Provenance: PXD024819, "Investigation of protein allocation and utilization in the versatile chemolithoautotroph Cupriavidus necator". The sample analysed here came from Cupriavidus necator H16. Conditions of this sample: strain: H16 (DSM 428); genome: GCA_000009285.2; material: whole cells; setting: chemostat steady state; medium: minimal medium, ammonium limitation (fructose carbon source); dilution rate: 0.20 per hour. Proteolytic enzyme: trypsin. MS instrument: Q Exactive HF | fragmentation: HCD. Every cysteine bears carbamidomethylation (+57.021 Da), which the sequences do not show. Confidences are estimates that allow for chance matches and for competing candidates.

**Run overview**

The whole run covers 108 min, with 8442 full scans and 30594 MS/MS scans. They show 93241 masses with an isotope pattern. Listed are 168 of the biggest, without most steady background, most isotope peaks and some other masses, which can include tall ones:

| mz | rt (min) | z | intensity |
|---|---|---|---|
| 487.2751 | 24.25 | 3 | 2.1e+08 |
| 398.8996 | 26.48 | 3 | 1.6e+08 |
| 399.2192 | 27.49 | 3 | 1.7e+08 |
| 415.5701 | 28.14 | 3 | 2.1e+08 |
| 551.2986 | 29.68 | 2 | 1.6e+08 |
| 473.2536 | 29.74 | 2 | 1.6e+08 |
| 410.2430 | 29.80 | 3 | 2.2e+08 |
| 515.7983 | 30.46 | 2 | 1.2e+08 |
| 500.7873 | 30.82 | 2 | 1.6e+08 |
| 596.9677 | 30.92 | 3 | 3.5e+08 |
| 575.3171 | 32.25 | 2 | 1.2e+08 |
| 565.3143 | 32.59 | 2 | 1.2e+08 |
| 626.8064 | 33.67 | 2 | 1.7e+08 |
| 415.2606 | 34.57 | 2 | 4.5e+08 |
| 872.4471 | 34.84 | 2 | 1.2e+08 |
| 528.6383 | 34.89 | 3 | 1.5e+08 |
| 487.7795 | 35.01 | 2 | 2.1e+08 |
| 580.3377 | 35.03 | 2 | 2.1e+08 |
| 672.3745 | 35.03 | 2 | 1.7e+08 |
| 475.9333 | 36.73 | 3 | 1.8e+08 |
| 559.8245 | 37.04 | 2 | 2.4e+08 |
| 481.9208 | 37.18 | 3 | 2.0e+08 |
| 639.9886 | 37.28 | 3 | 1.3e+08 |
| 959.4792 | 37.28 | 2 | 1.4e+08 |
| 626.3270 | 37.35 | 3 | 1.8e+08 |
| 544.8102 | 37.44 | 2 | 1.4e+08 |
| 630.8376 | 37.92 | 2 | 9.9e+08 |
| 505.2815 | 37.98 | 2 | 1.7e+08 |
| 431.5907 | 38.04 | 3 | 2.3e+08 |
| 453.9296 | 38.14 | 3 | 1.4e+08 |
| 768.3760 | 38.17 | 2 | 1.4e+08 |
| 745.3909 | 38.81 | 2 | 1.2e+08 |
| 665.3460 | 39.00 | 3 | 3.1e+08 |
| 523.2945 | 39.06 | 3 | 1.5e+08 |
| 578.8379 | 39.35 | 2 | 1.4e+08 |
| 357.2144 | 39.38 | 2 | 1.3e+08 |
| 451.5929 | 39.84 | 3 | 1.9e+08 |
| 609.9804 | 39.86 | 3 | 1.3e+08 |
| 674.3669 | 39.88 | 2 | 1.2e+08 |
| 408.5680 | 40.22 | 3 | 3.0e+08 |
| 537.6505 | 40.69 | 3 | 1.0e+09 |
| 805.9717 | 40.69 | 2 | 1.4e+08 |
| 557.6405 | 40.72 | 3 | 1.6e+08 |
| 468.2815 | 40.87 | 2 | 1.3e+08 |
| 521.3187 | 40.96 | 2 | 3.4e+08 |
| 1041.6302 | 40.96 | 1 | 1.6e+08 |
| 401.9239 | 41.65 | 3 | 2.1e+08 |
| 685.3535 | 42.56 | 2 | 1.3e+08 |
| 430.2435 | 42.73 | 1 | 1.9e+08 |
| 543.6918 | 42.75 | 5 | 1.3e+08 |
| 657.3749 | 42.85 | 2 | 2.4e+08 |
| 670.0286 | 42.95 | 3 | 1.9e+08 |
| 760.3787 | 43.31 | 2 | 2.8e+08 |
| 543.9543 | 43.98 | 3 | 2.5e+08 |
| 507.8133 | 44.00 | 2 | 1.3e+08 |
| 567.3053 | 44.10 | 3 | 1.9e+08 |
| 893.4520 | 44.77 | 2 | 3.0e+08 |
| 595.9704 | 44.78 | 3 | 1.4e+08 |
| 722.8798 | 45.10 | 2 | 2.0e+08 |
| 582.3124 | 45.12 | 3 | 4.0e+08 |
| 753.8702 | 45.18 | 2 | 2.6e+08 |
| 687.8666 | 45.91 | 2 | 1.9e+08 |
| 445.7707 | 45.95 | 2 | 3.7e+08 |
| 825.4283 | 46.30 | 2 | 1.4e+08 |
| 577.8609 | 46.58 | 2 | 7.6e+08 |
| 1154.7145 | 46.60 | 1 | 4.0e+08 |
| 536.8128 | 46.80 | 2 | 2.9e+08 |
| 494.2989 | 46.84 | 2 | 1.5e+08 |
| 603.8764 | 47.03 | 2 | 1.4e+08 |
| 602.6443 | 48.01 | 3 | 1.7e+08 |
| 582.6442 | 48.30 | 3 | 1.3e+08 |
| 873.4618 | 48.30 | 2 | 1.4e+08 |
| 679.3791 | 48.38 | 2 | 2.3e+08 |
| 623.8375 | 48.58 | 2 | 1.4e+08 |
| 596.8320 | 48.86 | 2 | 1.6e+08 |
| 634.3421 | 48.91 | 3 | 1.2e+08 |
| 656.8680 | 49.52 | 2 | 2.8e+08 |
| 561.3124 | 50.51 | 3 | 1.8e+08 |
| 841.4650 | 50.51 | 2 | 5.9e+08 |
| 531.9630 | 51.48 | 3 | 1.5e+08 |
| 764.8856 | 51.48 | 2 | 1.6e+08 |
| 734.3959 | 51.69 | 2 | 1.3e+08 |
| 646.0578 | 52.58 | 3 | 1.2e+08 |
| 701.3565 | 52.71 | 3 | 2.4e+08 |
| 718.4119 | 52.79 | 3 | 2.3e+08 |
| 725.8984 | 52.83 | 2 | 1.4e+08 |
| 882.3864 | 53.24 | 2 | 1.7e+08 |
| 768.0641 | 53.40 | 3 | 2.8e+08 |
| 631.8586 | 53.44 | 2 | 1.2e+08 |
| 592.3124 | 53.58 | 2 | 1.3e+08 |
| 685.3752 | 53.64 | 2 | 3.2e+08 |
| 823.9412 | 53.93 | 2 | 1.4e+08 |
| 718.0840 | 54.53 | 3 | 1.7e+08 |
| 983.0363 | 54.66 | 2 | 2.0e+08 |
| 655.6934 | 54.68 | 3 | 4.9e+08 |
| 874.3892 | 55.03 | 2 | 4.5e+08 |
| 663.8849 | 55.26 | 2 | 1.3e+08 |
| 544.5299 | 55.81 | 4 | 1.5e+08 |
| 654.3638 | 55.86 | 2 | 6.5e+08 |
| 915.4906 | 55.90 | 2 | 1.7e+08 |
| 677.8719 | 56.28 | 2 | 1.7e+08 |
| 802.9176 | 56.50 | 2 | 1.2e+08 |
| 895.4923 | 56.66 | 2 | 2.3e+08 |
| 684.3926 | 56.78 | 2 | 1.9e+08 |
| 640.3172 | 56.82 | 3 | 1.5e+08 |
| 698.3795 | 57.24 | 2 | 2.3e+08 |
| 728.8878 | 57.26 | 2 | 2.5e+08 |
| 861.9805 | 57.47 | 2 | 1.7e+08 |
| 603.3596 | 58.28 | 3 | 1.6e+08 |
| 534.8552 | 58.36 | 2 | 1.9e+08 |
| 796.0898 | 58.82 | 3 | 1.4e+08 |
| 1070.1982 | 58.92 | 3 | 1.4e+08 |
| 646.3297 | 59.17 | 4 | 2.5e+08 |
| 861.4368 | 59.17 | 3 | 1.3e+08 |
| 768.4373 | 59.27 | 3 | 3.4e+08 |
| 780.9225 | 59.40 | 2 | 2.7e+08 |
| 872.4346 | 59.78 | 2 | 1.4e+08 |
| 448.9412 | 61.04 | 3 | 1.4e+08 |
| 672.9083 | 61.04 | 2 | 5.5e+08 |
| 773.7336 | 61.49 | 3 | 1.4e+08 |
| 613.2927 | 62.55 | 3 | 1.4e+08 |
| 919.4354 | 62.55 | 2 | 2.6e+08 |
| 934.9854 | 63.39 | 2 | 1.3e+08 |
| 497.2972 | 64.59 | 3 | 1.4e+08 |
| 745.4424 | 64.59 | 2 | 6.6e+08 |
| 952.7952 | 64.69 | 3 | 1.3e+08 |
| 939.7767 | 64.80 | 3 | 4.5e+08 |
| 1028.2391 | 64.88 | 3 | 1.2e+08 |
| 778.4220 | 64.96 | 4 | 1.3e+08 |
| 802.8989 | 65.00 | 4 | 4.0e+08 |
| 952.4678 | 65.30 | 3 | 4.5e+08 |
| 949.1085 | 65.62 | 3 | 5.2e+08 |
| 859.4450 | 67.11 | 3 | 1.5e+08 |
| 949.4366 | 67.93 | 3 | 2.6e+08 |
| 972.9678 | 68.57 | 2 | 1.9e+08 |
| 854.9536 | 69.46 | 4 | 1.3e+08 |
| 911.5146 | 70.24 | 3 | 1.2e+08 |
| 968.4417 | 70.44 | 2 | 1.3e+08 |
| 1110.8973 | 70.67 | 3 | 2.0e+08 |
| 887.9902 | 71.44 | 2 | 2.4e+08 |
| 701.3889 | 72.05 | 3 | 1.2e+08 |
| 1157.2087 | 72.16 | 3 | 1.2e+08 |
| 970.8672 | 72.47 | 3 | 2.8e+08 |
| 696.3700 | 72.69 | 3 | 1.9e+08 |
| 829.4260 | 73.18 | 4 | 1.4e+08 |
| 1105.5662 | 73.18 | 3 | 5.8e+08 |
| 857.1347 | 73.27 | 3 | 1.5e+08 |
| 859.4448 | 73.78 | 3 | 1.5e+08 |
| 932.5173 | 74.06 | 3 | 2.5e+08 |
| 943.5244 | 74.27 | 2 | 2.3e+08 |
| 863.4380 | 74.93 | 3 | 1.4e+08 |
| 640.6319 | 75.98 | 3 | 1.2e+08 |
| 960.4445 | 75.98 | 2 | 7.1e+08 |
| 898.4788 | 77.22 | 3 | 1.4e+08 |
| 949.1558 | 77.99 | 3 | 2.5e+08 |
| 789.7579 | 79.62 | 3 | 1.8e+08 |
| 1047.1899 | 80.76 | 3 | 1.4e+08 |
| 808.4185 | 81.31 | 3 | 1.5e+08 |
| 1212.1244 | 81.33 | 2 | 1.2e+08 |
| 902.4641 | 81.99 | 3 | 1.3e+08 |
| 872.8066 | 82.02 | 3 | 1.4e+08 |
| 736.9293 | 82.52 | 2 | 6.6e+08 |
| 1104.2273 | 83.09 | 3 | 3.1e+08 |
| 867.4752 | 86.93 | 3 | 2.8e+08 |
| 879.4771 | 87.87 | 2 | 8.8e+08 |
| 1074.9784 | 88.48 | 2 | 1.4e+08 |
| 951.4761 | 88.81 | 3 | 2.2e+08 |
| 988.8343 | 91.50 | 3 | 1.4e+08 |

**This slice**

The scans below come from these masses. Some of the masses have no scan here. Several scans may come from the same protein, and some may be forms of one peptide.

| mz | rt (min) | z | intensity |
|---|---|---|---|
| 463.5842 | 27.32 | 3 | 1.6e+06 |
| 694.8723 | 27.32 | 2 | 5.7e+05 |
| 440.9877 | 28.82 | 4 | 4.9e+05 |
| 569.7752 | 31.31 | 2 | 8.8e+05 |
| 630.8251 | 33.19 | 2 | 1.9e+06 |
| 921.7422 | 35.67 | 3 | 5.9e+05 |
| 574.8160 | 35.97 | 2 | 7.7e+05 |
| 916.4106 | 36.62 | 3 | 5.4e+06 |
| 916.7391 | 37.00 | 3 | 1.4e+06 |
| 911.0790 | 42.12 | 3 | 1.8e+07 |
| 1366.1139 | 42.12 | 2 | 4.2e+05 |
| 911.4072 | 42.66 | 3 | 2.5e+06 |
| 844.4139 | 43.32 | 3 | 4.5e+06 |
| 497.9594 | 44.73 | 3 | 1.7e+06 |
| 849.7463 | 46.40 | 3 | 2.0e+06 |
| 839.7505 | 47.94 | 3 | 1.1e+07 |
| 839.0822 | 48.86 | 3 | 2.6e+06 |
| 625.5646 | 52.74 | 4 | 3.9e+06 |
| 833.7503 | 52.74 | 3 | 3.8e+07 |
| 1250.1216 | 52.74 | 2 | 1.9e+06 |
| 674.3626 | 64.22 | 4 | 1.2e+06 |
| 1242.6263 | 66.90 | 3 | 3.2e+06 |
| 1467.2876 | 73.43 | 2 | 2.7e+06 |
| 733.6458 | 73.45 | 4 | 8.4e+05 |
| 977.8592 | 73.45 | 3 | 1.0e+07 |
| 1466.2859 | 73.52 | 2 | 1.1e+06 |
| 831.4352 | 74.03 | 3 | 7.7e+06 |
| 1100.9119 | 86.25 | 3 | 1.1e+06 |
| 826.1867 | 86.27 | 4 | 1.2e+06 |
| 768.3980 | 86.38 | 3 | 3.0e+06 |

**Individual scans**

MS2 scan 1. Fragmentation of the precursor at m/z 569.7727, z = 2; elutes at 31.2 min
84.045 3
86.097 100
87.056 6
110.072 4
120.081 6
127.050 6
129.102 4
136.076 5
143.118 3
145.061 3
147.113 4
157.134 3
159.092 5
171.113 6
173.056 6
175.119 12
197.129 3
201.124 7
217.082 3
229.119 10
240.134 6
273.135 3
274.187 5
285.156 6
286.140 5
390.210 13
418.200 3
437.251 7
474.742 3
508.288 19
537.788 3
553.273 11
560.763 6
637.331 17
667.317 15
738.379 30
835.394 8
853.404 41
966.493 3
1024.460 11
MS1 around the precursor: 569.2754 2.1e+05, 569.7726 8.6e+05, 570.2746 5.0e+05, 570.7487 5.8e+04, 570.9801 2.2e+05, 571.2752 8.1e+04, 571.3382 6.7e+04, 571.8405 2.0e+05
Top candidate: GDLDTEAYVR
Match confidence: confident
Peak identities:
immonium L/I 86.097
y7 853.404
y6 738.379
y4 508.288
y5 637.331
y1 175.119
int. DL 229.119
y7-18 835.394
y3 437.251
int. DL-28 201.124
b2 173.056
precursor-18(2+) 560.763
immonium Y 136.076
y2 274.187
b3 286.140
a2 145.061
y8 966.493
y7-18(2+) 418.200
int. DT 217.082
y8-18(2+) 474.742
immonium E-18 84.045

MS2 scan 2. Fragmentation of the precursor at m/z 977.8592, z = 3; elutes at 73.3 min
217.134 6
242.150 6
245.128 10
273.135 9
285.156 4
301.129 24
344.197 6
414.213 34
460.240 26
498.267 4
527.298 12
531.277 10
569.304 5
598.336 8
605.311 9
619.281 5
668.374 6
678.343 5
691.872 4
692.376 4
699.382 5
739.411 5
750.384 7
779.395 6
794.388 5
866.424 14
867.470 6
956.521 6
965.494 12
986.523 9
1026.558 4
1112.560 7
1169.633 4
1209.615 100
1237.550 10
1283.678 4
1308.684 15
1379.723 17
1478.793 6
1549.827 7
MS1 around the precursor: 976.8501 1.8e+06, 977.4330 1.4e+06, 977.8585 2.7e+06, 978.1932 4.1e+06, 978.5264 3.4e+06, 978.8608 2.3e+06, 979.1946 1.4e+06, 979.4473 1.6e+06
Top candidate: NWLIATSVAGGVGGVAVAVPFVSTFAPSEK
Match confidence: confident
Peak identities:
y11 1209.615
b3 414.213
y4 460.240
b2 301.129
y13 1379.723
y12 1308.684
y8 866.424
y9 965.494
b4 527.298
y5 531.277
int. PF 245.128
y11(2+) 605.311
a2 273.135
b5 598.336
y10 1112.560
y15 1549.827
b8-18 867.470
y14 1478.793
y7 779.395
int. VPF 344.197
int. PF-28 217.134
b9 956.521
int. AVA 242.150
y6 678.343
b6 699.382
b14 1283.678
int. VAGG 285.156
b12 1169.633

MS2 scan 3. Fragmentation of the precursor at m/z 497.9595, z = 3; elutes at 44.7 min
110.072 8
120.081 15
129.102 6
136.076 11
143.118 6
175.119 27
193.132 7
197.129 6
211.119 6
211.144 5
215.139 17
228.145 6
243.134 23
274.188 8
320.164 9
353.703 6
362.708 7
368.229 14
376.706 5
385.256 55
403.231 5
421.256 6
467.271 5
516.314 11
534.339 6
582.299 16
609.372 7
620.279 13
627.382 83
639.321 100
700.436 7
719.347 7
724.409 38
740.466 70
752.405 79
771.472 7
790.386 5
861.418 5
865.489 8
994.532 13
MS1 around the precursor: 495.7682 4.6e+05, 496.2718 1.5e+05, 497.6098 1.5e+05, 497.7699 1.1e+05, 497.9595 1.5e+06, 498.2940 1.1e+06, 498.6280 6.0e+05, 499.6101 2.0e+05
Top candidate: ARPAADGILELPLR
Match confidence: confident
Peak identities:
b7 639.321
y5 627.382
b8 752.405
y6 740.466
y3 385.256
a8 724.409
y1 175.119
int. LE 243.134
int. LE-28 215.139
b6 582.299
y3-17 368.229
b10 994.532
b7(2+) 320.164
b9 865.489
y5-18 609.372
y3(2+) 193.132
b2-17 211.119
b2 228.145
b8(2+) 376.706
int. LP 211.144
b5 467.271
Looks chimeric with: NRDAYVAALLEVR (3+, m/z 497.28): y2 274.188, y3 403.231, y4 516.314, b5 620.279, y6 700.436, b6 719.347, y7 771.472, b7 790.386, b8 861.418

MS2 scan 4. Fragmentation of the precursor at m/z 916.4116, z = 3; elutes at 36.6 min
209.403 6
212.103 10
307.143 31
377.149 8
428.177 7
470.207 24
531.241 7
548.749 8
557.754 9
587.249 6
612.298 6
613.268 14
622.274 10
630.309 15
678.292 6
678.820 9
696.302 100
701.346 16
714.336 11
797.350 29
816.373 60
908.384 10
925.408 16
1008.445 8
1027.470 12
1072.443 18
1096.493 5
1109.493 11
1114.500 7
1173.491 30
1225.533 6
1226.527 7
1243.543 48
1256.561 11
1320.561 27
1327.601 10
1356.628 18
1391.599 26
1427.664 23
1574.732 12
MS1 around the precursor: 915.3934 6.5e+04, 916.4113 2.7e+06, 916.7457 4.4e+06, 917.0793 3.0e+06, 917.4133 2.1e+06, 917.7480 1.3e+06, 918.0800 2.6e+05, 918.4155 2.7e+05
Top candidate: KTDGEVADPNSEIAFTM[Oxidation]QTPEYCK
Match confidence: confident
Peak identities:
y5 696.302
b8 816.373
b12 1243.543
y2 307.143
y9 1173.491
y6 797.350
y10 1320.561
y11 1391.599
y3 470.207
b14 1427.664
y8 1072.443
b13 1356.628
b7 701.346
y7 925.408
b6 630.309
b12-18(2+) 613.268
b15 1574.732
b10 1027.470
b14(2+) 714.336
y9-64 1109.493
y10-64 1256.561
b12(2+) 622.274
y7-17 908.384
y11-64 1327.601
int. PN 212.103
b11(2+) 557.754
b13(2+) 678.820
b11-18(2+) 548.749
y8-64 1008.445
int. TM[Oxidation]Q 377.149
int. PNSE 428.177
b11 1114.500
b5 531.241
b12-17 1226.527
b12-18 1225.533
b6-18 612.298
y5-18 678.292
y9(2+) 587.249
b11-18 1096.493

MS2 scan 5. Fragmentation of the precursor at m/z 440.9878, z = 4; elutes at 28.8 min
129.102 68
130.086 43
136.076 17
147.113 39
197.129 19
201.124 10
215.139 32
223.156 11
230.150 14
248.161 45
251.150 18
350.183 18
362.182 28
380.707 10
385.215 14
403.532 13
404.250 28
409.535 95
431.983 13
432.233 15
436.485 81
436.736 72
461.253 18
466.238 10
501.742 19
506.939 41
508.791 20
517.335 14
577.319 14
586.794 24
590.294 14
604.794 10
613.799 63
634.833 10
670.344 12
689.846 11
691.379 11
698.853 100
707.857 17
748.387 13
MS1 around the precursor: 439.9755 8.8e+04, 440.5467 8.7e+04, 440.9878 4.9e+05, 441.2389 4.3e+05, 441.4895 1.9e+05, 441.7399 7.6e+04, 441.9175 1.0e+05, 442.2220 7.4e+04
Top candidate: ELHLDHERVDIGVTK
Match confidence: confident
Peak identities:
b12-18(2+) 698.853
precursor-18(4+) 436.485
precursor-17(4+) 436.736
y1-18 129.102
b10-18(2+) 613.799
y2 248.161
y1-17 130.086
y13(3+) 506.939
y1 147.113
a2 215.139
b3-18 362.182
y4 404.250
y9(2+) 508.791
int. LH 251.150
y12(3+) 461.253
b12(2+) 707.857
b5-18 590.294
y10(3+) 385.215
y10(2+) 577.319
y2-18 230.150
y5 517.335
b13-18(2+) 748.387
b11-18(2+) 670.344
y12(2+) 691.379
int. LH-28 223.156
int. VT 201.124
y11(2+) 634.833

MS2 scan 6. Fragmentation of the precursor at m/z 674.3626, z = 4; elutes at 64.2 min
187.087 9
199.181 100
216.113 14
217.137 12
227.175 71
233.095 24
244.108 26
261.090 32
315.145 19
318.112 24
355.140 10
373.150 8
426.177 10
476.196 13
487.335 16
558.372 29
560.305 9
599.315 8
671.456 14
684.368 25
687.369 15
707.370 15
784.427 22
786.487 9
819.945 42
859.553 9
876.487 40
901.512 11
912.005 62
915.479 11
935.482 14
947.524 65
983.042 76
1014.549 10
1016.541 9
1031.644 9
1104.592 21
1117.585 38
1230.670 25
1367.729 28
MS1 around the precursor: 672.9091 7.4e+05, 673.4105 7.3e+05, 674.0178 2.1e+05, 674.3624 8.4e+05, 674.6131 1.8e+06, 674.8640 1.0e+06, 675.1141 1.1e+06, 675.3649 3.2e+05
Top candidate: LLMEGWAAALASIHITDDDIAALRK
Match confidence: confident
Peak identities:
a2 199.181
y19(2+) 983.042
b2 227.175
y18(2+) 947.524
y17(2+) 912.005
y15(2+) 819.945
y16(2+) 876.487
y10 1117.585
int. ME 261.090
y5 558.372
y12 1367.729
int. GW 244.108
y12(2+) 684.368
y11 1230.670
int. MEG 318.112
int. ME-28 233.095
y14(2+) 784.427
y21(2+) 1104.592
int. GWA 315.145
y4 487.335
y6 671.456
int. GW-28 216.113
y8 901.512
int. EGW-18 355.140
y7 786.487
y9 1016.541
int. EGW 373.150

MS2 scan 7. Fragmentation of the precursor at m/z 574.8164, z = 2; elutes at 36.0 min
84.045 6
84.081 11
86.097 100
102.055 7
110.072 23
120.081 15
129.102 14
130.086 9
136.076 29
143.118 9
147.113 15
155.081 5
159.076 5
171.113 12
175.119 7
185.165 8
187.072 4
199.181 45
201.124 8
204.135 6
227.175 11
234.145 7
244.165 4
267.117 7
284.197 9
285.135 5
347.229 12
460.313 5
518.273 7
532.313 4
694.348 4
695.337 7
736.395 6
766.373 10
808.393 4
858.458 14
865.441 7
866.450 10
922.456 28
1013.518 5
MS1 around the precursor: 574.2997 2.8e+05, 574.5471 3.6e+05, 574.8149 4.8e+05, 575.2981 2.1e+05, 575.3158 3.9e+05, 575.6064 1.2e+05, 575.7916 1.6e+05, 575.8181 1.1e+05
Top candidate: LLGEM[Oxidation]EITVK
Match confidence: confident
Peak identities:
immonium L/I 86.097
a2 199.181
y8 922.456
y1 147.113
y1-18 129.102
y8-64 858.458
int. LG 171.113
y3 347.229
immonium K-17 84.081
b2 227.175
y1-17 130.086
int. LG-28 143.118
b3 284.197
int. TV 201.124
immonium E 102.055
y9(2+) 518.273
y7 865.441
y6 736.395
immonium E-18 84.045
int. GE-28 159.076
y4 460.313
int. GE 187.072

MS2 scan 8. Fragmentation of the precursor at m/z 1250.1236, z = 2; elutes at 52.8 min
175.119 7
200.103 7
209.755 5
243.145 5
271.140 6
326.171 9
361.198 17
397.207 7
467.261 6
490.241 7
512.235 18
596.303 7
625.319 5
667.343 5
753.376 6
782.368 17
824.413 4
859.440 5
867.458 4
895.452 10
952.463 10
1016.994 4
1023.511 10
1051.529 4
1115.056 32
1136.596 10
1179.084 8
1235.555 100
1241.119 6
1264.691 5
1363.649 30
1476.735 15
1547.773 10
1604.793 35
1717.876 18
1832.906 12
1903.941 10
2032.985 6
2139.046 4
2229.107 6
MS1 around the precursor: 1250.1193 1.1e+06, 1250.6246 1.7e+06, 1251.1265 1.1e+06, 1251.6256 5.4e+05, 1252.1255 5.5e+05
Top candidate: AAGAPVEADIGALKPGEMMTVEWR
Match confidence: confident
Peak identities:
y10 1235.555
y14 1604.793
y20(2+) 1115.056
y11 1363.649
int. PVEAD 512.235
y15 1717.876
b9 782.368
y2 361.198
y12 1476.735
y16 1832.906
b10 895.452
y13 1547.773
y17 1903.941
b12 1023.511
b13 1136.596
int. PVE 326.171
y22(2+) 1179.084
int. APVE 397.207
b3 200.103
b7 596.303
y1 175.119
y3 490.241
b4 271.140
y20 2229.107
b6 467.261
precursor-18(2+) 1241.119
y18 2032.985
y15(2+) 859.440
b8 667.343
int. PVEADI 625.319
a4 243.145
b14 1264.691
a10 867.458
b22 2139.046
y18(2+) 1016.994

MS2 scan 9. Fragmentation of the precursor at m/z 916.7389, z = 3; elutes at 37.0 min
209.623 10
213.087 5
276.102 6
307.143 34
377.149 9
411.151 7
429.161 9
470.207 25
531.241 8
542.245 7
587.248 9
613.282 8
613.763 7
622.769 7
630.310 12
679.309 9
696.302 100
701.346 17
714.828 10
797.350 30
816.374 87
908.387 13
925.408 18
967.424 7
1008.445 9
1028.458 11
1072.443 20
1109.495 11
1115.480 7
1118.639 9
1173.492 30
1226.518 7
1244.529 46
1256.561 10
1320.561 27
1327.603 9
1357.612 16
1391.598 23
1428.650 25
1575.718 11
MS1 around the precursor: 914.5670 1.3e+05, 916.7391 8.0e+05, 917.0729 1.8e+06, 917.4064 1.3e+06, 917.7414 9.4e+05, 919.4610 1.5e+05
Relative to scan 4, the neutral mass is about 0.98 Da heavier. Recurring here: scan 4's y5, y6, y7, y8, y9, y9(2+), y10 and y11. Moved by the same mass, divided by the ion's charge: that scan's b10 to 1028.458, b11 to 1115.480, b12 to 1244.529, b12(2+) to 622.769, b13 to 1357.612.
Top candidate: KTDGEVADPN[Deamidated]SEIAFTM[Oxidation]QTPEYCK
Match confidence: confident
Peak identities:
y5 696.302
b8 816.374
b12 1244.529
y2 307.143
y6 797.350
y9 1173.492
y10 1320.561
y3 470.207
b14 1428.650
y11 1391.598
y8 1072.443
y7 925.408
b7 701.346
b13 1357.612
y7-17 908.387
b6 630.310
b10 1028.458
y19(2+) 1109.495
b15 1575.718
b14(2+) 714.828
y10-64 1256.561
b13(2+) 679.309
int. TM[Oxidation]Q 377.149
y11-64 1327.603
y9(2+) 587.248
int. PN[Deamidated]SE 429.161
y8-64 1008.445
b5 531.241
b6-17 613.282
b12-18 1226.518
b18-18(2+) 967.424
b12(2+) 622.769
b11 1115.480
int. PN[Deamidated]SEI 542.245
b12-18(2+) 613.763
int. M[Oxidation]Q 276.102
int. DP 213.087

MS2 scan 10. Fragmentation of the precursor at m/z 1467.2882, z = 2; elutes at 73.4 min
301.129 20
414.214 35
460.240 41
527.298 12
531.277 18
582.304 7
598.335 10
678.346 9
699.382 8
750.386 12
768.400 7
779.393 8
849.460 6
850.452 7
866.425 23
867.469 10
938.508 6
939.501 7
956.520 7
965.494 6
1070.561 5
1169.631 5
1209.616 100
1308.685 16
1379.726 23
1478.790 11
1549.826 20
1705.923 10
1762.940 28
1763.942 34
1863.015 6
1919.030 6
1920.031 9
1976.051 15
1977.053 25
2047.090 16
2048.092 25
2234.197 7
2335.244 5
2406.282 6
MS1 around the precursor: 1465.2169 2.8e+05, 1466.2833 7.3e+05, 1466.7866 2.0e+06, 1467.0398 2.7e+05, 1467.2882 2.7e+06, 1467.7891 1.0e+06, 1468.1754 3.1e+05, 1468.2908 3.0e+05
Top candidate: NWLIATSVAGGVGGVAVAVPFVSTFAPSEK as its M+2 isotope
Match confidence: confident
Peak identities:
y11 1209.616
y4 460.240
b3 414.214
y18 iso1 1763.942
y18 1762.940
y22 iso1 2048.092
y21 iso1 1977.053
y13 1379.726
y8 866.425
y15 1549.826
b2 301.129
y5 531.277
y12 1308.685
y22 2047.090
y21 1976.051
b4 527.298
y14 1478.790
b8-18 867.469
b5 598.335
y17 1705.923
y20 iso1 1920.031
y6 678.346
b6 699.382
y7 779.393
b9 956.520
b7-18 768.400
b9-17 939.501
y9 965.494
y20 1919.030
b9-18 938.508
b12 1169.631
b11 1070.561

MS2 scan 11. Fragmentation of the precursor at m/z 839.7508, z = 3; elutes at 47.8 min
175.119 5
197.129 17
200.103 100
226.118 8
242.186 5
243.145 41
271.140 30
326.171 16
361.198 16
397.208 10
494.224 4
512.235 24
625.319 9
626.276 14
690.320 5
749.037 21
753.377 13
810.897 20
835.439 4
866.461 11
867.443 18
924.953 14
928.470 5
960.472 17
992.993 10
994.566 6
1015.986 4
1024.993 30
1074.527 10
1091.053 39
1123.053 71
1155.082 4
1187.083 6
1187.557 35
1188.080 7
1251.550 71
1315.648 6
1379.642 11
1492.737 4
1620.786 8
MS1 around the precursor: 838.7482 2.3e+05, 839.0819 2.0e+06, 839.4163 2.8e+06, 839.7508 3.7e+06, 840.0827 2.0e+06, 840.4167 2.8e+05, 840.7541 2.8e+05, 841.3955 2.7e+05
Top candidate: AAGAPVEADIGALKPGEM[Oxidation]MTVEWR as its M+2 isotope
Match confidence: possible
Close rivals: AAGAPVEADIGALKPGEMM[Oxidation]TVEWR as its M+2 isotope - possible
The site of the modification is ambiguous.
Peak identities, assuming the first:
b3 200.103
y20(2+) 1123.053
y10 1251.550
a4 243.145
y20-64(2+) 1091.053
y10-64 1187.557
b4 271.140
y18(2+) 1024.993
int. PVEAD 512.235
y14(2+) 810.897
y15(2+) 867.443
y17(2+) 960.472
int. PV 197.129
y2 361.198
int. PVE 326.171
y10(2+) 626.276
y16(2+) 924.953
y11 1379.642
y18-64(2+) 992.993
y19(2+) 1074.527
int. APVE 397.208
int. PVEADI 625.319
int. GAP 226.118
y14 1620.786
y22(2+) 1187.083
y11-64 1315.648
y11(2+) 690.320
y1 175.119
y17-64(2+) 928.470
int. LK 242.186
y15-64(2+) 835.439
y18-18(2+) 1015.986
y12 1492.737
y22-64(2+) 1155.082

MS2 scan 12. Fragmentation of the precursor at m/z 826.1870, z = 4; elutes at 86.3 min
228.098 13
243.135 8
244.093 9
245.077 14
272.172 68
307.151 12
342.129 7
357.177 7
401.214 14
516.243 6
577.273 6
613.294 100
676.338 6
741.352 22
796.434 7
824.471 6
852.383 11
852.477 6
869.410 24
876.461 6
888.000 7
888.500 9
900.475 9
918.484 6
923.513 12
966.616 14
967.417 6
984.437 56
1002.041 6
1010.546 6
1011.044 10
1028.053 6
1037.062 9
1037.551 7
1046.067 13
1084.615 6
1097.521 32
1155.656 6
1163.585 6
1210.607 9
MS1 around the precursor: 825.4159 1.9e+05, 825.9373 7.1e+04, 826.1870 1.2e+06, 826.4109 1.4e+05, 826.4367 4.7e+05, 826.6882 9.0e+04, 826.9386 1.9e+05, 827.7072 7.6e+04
Top candidate: GSTPTPNPLAPLRDFITGLAALLDQQPDEPR as its M+1 isotope
Match confidence: probable
Peak identities:
y5 613.294
y2 272.172
y8 984.437
y9 1097.521
y7 869.410
y6 741.352
y3 401.214
int. DE 245.077
b21(2+) 1046.067
b3-18 228.098
y5(2+) 307.151
y7-17 852.383
b20(2+) iso1 1011.044
int. DQ 244.093
y10 1210.607
b21-18(2+) 1037.062
int. PDE 342.129
int. LDQ 357.177
b21-17(2+) 1037.551
b20(2+) 1010.546
y8-17 967.417
b18(2+) 918.484
y4 516.243
b20-17(2+) 1002.041

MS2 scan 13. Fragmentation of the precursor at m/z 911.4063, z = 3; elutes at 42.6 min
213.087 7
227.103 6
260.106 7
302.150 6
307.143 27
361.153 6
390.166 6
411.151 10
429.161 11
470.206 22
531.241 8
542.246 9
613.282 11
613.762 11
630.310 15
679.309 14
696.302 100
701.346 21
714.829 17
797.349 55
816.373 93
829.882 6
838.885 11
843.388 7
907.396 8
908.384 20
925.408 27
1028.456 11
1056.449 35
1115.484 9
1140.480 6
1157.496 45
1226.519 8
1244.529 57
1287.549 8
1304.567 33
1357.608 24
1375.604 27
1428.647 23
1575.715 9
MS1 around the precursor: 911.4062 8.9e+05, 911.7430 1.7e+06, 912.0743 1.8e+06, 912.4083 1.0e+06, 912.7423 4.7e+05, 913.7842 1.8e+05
Against scan 9, the neutral mass is about 16.00 Da lighter. The peaks in common include scan 9's b14, b14(2+), b15, y2, y3, y5, y6 and y7. Shifted by that mass: scan 9's y8 to 1056.449, y9 to 1157.496, y10 to 1304.567, y11 to 1375.604.
Top candidate: KTDGEVADPN[Deamidated]SEIAFTMQTPEYCK
Match confidence: probable
Peak identities:
y5 696.302
b8 816.373
b12 1244.529
y6 797.349
y9 1157.496
y8 1056.449
y10 1304.567
y7 925.408
y2 307.143
y11 1375.604
b13 1357.608
b14 1428.647
y3 470.206
b7 701.346
y7-17 908.384
b14(2+) 714.829
b6 630.310
b13(2+) 679.309
b16(2+) 838.885
b12-18(2+) 613.762
int. PN[Deamidated]SE 429.161
b6-17 613.282
b10 1028.456
b11 1115.484
b15 1575.715
int. PN[Deamidated]SEI 542.246
y10-17 1287.549
b12-18 1226.519
b5 531.241
y7-18 907.396
int. DP 213.087
int. MQ 260.106
int. TMQ 361.153
int. PE 227.103
int. PEY 390.166
b16-18(2+) 829.882

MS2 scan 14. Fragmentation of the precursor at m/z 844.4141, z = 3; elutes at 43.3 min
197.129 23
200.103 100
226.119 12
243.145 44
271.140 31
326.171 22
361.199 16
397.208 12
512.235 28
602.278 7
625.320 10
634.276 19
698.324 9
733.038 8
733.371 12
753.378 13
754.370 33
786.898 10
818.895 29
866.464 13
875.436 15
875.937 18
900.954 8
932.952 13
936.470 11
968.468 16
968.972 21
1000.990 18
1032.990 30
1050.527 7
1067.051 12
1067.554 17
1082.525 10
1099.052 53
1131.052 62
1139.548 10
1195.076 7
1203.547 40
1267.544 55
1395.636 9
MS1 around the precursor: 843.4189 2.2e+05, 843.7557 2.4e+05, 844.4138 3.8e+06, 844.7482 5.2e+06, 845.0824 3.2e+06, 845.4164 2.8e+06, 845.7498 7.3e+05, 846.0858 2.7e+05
Relative to scan 8, this peptide measures about 31.99 Da heavier. Shared peaks include that scan's b3, b4 and y2. Shifted by that mass, divided by the ion's charge: that scan's y10 to 1267.544, y11 to 1395.636, y15(2+) to 875.436, y18(2+) to 1032.990, y20(2+) to 1131.052.
Top candidate: AAGAPVEADIGALKPGEM[Oxidation]M[Oxidation]TVEWR
Match confidence: confident
Peak identities:
b3 200.103
y20(2+) 1131.052
y10 1267.544
y20-64(2+) 1099.052
a4 243.145
y10-64 1203.547
b4 271.140
y18(2+) 1032.990
y14(2+) 818.895
int. PVEAD 512.235
int. PV 197.129
int. PVE 326.171
y17(2+) iso1 968.972
y10(2+) 634.276
y15(2+) iso1 875.937
y18-64(2+) 1000.990
y17(2+) 968.468
y2 361.199
y15(2+) 875.436
y16(2+) 932.952
int. APVE 397.208
int. GAP 226.119
y17-64(2+) 936.470
int. PVEADI 625.320
y14-64(2+) 786.898
y19(2+) 1082.525
y11(2+) 698.324
y11 1395.636
y16-64(2+) 900.954
y19-64(2+) 1050.527
y10-64(2+) 602.278
y22(2+) 1195.076

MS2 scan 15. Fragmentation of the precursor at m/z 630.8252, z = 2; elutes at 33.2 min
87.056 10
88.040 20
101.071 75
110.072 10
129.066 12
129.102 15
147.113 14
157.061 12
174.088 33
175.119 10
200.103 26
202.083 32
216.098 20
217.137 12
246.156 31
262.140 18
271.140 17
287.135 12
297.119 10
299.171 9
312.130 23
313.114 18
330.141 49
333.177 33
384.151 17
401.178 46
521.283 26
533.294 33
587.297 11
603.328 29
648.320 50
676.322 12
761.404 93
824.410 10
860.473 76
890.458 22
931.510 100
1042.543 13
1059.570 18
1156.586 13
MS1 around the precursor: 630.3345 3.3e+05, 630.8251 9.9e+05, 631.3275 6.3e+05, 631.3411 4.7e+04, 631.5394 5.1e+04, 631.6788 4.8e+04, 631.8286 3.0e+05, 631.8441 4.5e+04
Top candidate: NSQAVIDSIADK
Match confidence: confident
Peak identities:
y9 931.510
y7 761.404
y8 860.473
immonium Q 101.071
y6 648.320
b3 330.141
b4 401.178
y5 533.294
a2 174.088
y3 333.177
b2 202.083
y10-18(2+) 521.283
int. QA 200.103
b3-18 312.130
int. SQ 216.098
immonium D 88.040
y10 1059.570
b3-17 313.114
y2 262.140
b4-17 384.151
y1-18 129.102
y1 147.113
y10-17 1042.543
int. SQA 287.135
a1 87.056
int. QAV 299.171

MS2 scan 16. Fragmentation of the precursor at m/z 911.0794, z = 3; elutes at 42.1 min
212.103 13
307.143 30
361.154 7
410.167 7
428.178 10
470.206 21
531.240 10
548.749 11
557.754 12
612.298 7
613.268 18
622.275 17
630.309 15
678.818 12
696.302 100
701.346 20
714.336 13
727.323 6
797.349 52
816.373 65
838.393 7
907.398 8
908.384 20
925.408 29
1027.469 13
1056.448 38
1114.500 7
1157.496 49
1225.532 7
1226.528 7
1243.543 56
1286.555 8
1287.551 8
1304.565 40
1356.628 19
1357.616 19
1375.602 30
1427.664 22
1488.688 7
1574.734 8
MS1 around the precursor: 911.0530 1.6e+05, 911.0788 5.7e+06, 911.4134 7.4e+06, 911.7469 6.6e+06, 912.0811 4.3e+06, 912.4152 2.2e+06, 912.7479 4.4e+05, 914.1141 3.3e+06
Relative to scan 13, the neutral mass is about 0.98 Da lighter. The peaks in common include that scan's y3, y5, y6, y7, y8, y9, y10 and y11. Shifted by that mass, divided by the ion's charge: that scan's b10 to 1027.469, b11 to 1114.500, b12 to 1243.543, b13 to 1356.628, b13(2+) to 678.818.
Top candidate: KTDGEVADPNSEIAFTMQTPEYCK
Match confidence: confident
Peak identities:
y5 696.302
b8 816.373
b12 1243.543
y6 797.349
y9 1157.496
y10 1304.565
y8 1056.448
y11 1375.602
y2 307.143
y7 925.408
b14 1427.664
y3 470.206
b7 701.346
y7-17 908.384
b13 1356.628
b12-18(2+) 613.268
b12(2+) 622.275
b6 630.309
b14(2+) 714.336
b10 1027.469
int. PN 212.103
b11(2+) 557.754
b13(2+) 678.818
b11-18(2+) 548.749
b5 531.240
int. PNSE 428.178
y7-18 907.398
y10-18 iso1 1287.551
b15 1574.734
y10-18 1286.555
y12 1488.688
b12-17 1226.528
b6-18 612.298
b12-18 1225.532
b11 1114.500
int. TMQ 361.154
b16(2+) 838.393

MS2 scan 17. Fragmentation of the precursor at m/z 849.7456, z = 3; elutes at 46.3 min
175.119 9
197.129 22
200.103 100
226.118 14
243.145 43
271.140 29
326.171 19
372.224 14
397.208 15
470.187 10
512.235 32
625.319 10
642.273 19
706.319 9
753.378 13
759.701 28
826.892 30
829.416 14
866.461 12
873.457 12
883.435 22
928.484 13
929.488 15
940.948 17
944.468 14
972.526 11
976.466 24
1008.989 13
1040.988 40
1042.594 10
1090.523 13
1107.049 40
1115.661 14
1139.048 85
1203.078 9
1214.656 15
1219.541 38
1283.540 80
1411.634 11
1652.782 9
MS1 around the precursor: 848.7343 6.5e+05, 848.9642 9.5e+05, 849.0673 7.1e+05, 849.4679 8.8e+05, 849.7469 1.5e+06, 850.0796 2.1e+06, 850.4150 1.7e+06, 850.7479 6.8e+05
Top candidate: AAGAPVEADIGALKPGEM[Oxidation]MTVEW[Dioxidation]R
Match confidence: unlikely
Close rivals: AAGAPVEADIGALKPGEMM[Oxidation]TVEW[Dioxidation]R - unlikely; AAGAPVEADIGALKPGEM[Oxidation]M[Dioxidation]TVEWR - unlikely
The site of the modification is ambiguous.
Peak identities, assuming the first:
b3 200.103
y20(2+) 1139.048
y10 1283.540
a4 243.145
y20-64(2+) 1107.049
y18(2+) 1040.988
y10-64 1219.541
int. PVEAD 512.235
y14(2+) 826.892
b4 271.140
y17(2+) 976.466
int. PV 197.129
y15(2+) 883.435
int. PVE 326.171
y10(2+) 642.273
y16(2+) 940.948
int. APVE 397.208
int. GAP 226.118
y17-64(2+) 944.468
y18-64(2+) 1008.989
y19(2+) 1090.523
y11 1411.634
int. PVEADI 625.319
y11(2+) 706.319
y22(2+) 1203.078
y1 175.119
y14 1652.782

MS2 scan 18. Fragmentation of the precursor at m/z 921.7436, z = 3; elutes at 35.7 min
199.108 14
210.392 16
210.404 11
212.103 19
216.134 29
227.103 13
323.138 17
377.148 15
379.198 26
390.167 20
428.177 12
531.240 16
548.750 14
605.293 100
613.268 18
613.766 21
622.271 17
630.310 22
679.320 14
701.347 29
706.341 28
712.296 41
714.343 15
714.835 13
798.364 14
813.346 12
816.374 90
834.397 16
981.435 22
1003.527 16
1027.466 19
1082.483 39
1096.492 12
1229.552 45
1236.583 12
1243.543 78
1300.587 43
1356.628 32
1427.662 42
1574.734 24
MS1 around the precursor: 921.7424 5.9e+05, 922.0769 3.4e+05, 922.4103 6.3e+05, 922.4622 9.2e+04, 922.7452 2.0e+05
Top candidate: unidentified

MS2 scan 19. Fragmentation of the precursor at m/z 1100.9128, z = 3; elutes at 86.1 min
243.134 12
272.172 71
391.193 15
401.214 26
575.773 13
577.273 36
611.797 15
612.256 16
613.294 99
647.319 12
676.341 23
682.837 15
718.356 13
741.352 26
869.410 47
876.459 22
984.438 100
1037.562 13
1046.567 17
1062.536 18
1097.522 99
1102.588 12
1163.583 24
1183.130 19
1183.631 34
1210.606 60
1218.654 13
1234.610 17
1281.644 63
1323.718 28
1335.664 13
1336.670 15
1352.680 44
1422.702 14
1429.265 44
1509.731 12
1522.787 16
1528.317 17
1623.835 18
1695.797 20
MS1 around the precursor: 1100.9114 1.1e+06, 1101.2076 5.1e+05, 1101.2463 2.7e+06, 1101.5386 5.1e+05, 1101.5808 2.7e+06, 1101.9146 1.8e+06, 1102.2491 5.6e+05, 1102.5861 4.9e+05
Top candidate: GSTPTPNPLAPLRDFITGLAALLDQQPDEPR
Match confidence: confident
Peak identities:
y8 984.438
y5 613.294
y9 1097.522
y2 272.172
y11 1281.644
y10 1210.606
y7 869.410
y26(2+) 1429.265
y12 1352.680
y21(2+) iso1 1183.631
y24(2+) 1323.718
y6 741.352
y3 401.214
y21(2+) 1183.130
y15 1623.835
y28(2+) 1528.317
y14 1522.787
y12-17 iso1 1336.670
y22(2+) 1218.654
b21-17(2+) 1037.562
y12-17 1335.664

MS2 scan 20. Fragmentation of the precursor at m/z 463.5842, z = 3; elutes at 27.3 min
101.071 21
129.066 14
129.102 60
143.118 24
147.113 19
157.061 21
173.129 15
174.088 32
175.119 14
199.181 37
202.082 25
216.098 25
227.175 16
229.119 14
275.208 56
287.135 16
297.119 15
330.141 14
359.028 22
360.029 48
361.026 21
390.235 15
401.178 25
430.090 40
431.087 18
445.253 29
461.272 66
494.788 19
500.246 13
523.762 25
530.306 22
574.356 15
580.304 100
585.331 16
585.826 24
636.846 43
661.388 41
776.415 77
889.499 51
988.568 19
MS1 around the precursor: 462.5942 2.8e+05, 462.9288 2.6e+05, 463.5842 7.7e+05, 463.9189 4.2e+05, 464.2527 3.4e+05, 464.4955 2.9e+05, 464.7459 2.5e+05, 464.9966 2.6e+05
Relative to scan 15, the neutral mass is about 128.09 Da heavier. Recurring here: that scan's b2, b3, b4 and y1. Moved by the same mass: scan 15's y2 to 390.235 (y3 here), y3 to 461.272 (y4 here), y5 to 661.388 (y6 here), y6 to 776.415 (y7 here), y7 to 889.499 (y8 here).
Top candidate: NSQAVIDSIADKK
Match confidence: confident
Peak identities:
y7 776.415
y4 461.272
y1-18 129.102
y2 275.208
y8 889.499
y6 661.388
a2 174.088
y8(2+) 445.253
b2 202.082
b4 401.178
int. SQ 216.098
y11-17(2+) 585.826
y10(2+) 530.306
immonium Q 101.071
y9 988.568
y9(2+) 494.788
y1 147.113
y11-18(2+) 585.331
int. SQA 287.135
y3 390.235
y5 574.356
b3 330.141
int. ID 229.119
b5 500.246

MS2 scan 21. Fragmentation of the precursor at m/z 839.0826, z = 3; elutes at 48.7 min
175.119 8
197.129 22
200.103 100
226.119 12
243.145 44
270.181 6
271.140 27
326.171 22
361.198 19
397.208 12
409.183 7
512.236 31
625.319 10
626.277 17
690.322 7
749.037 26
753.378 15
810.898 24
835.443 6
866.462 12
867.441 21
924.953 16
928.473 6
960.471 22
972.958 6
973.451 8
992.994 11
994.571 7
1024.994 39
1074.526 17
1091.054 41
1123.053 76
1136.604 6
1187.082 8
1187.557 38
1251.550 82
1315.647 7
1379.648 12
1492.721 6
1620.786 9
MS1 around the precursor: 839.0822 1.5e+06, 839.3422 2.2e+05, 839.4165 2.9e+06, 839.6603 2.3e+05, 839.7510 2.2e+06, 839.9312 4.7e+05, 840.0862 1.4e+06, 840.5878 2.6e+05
Compared with scan 14, this peptide measures about 15.99 Da lighter. The peaks in common include that scan's b3, b4 and y2. Moved by the same mass, divided by the ion's charge: scan 14's y10 to 1251.550, y10(2+) to 626.277, y11 to 1379.648, y11(2+) to 690.322, y14(2+) to 810.898.
Top candidate: AAGAPVEADIGALKPGEM[Oxidation]MTVEWR
Match confidence: possible
Close rivals: AAGAPVEADIGALKPGEMM[Oxidation]TVEWR - possible
The site of the modification is ambiguous.
Peak identities, assuming the first:
b3 200.103
y10 1251.550
y20(2+) 1123.053
a4 243.145
y20-64(2+) 1091.054
y18(2+) 1024.994
y10-64 1187.557
int. PVEAD 512.236
b4 271.140
y14(2+) 810.898
y17(2+) 960.471
int. PVE 326.171
int. PV 197.129
y15(2+) 867.441
y2 361.198
y10(2+) 626.277
y19(2+) 1074.526
y16(2+) 924.953
y11 1379.648
int. APVE 397.208
int. GAP 226.119
y18-64(2+) 992.994
int. PVEADI 625.319
y14 1620.786
y22(2+) 1187.082
y1 175.119
y11(2+) 690.322
y11-64 1315.647
y17-64(2+) 928.473
b13 1136.604
y15-64(2+) 835.443
y12 1492.721

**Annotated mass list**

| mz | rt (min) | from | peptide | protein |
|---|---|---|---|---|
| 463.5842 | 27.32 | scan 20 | NSQAVIDSIADKK | rpsT |
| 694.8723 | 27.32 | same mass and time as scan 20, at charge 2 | NSQAVIDSIADKK | rpsT |
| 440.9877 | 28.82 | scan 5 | ELHLDHERVDIGVTK | Glutathione S-transferase (Q0K8C8) |
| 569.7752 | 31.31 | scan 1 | GDLDTEAYVR | Glutathione S-transferase (Q0K8C8) |
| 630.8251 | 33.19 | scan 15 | NSQAVIDSIADK | rpsT |
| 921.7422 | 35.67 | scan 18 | unknown | - |
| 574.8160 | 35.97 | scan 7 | LLGEM[Oxidation]EITVK | FadR family transcriptional regulator (A0AAF1D4N8) |
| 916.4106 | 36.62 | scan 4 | KTDGEVADPNSEIAFTM[Oxidation]QTPEYCK | qcrA |
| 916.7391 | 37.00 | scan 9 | KTDGEVADPN[Deamidated]SEIAFTM[Oxidation]QTPEYCK | qcrA |
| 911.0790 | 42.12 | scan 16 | KTDGEVADPNSEIAFTMQTPEYCK | qcrA |
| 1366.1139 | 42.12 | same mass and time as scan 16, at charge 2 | KTDGEVADPNSEIAFTMQTPEYCK | qcrA |
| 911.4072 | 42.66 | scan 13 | KTDGEVADPN[Deamidated]SEIAFTMQTPEYCK | qcrA |
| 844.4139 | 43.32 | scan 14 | AAGAPVEADIGALKPGEM[Oxidation]M[Oxidation]TVEWR | qcrA |
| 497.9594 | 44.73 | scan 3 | ARPAADGILELPLR | Glutathione S-transferase (Q0K8C8) |
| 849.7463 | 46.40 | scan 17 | AAGAPVEADIGALKPGEM[Oxidation]MTVEW[Dioxidation]R (site uncertain) | qcrA |
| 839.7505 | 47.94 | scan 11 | AAGAPVEADIGALKPGEM[Oxidation]MTVEWR as its M+2 isotope (site uncertain) | qcrA |
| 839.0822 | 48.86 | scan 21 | AAGAPVEADIGALKPGEM[Oxidation]MTVEWR (site uncertain) | qcrA |
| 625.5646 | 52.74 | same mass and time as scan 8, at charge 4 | AAGAPVEADIGALKPGEMMTVEWR | qcrA |
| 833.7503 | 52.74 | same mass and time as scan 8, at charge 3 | AAGAPVEADIGALKPGEMMTVEWR | qcrA |
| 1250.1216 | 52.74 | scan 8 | AAGAPVEADIGALKPGEMMTVEWR | qcrA |
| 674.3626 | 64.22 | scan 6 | LLMEGWAAALASIHITDDDIAALRK | FadR family transcriptional regulator (A0AAF1D4N8) |
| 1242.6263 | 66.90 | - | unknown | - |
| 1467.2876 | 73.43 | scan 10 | NWLIATSVAGGVGGVAVAVPFVSTFAPSEK as its M+2 isotope | qcrA |
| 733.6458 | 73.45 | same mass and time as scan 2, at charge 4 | NWLIATSVAGGVGGVAVAVPFVSTFAPSEK | qcrA |
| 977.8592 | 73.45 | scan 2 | NWLIATSVAGGVGGVAVAVPFVSTFAPSEK | qcrA |
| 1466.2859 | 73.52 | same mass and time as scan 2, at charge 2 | NWLIATSVAGGVGGVAVAVPFVSTFAPSEK | qcrA |
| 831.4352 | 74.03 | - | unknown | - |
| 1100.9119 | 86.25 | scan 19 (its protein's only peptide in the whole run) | GSTPTPNPLAPLRDFITGLAALLDQQPDEPR | cdo (rests on one peptide) |
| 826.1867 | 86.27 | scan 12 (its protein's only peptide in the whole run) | GSTPTPNPLAPLRDFITGLAALLDQQPDEPR as its M+1 isotope | cdo (rests on one peptide) |
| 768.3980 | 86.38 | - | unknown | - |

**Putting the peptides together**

- Scans 1, 3 and 5: 3 peptides of Glutathione S-transferase (H16_A2663, Q0K8C8). These scans cover residues 22-46 and 201-214 of its 214 residues.
- Scans 2, 4, 8, 9, 10, 11, 13, 14, 16, 17 and 21: 3 peptides of Ubiquinol-cytochrome c reductase iron-sulfur subunit (qcrA, Q0K6A5). These scans cover residues 16-45, 48-71 and 90-113 of its 205 residues.
- Scans 6 and 7: 2 peptides of FadR family transcriptional regulator (E6A55_31570, A0AAF1D4N8). These scans cover residues 125-159 of its 259 residues.
- Scans 15 and 20: 2 peptides of Small ribosomal subunit protein bS20 (rpsT, Q0K781). These scans cover residues 53-65 of its 88 residues.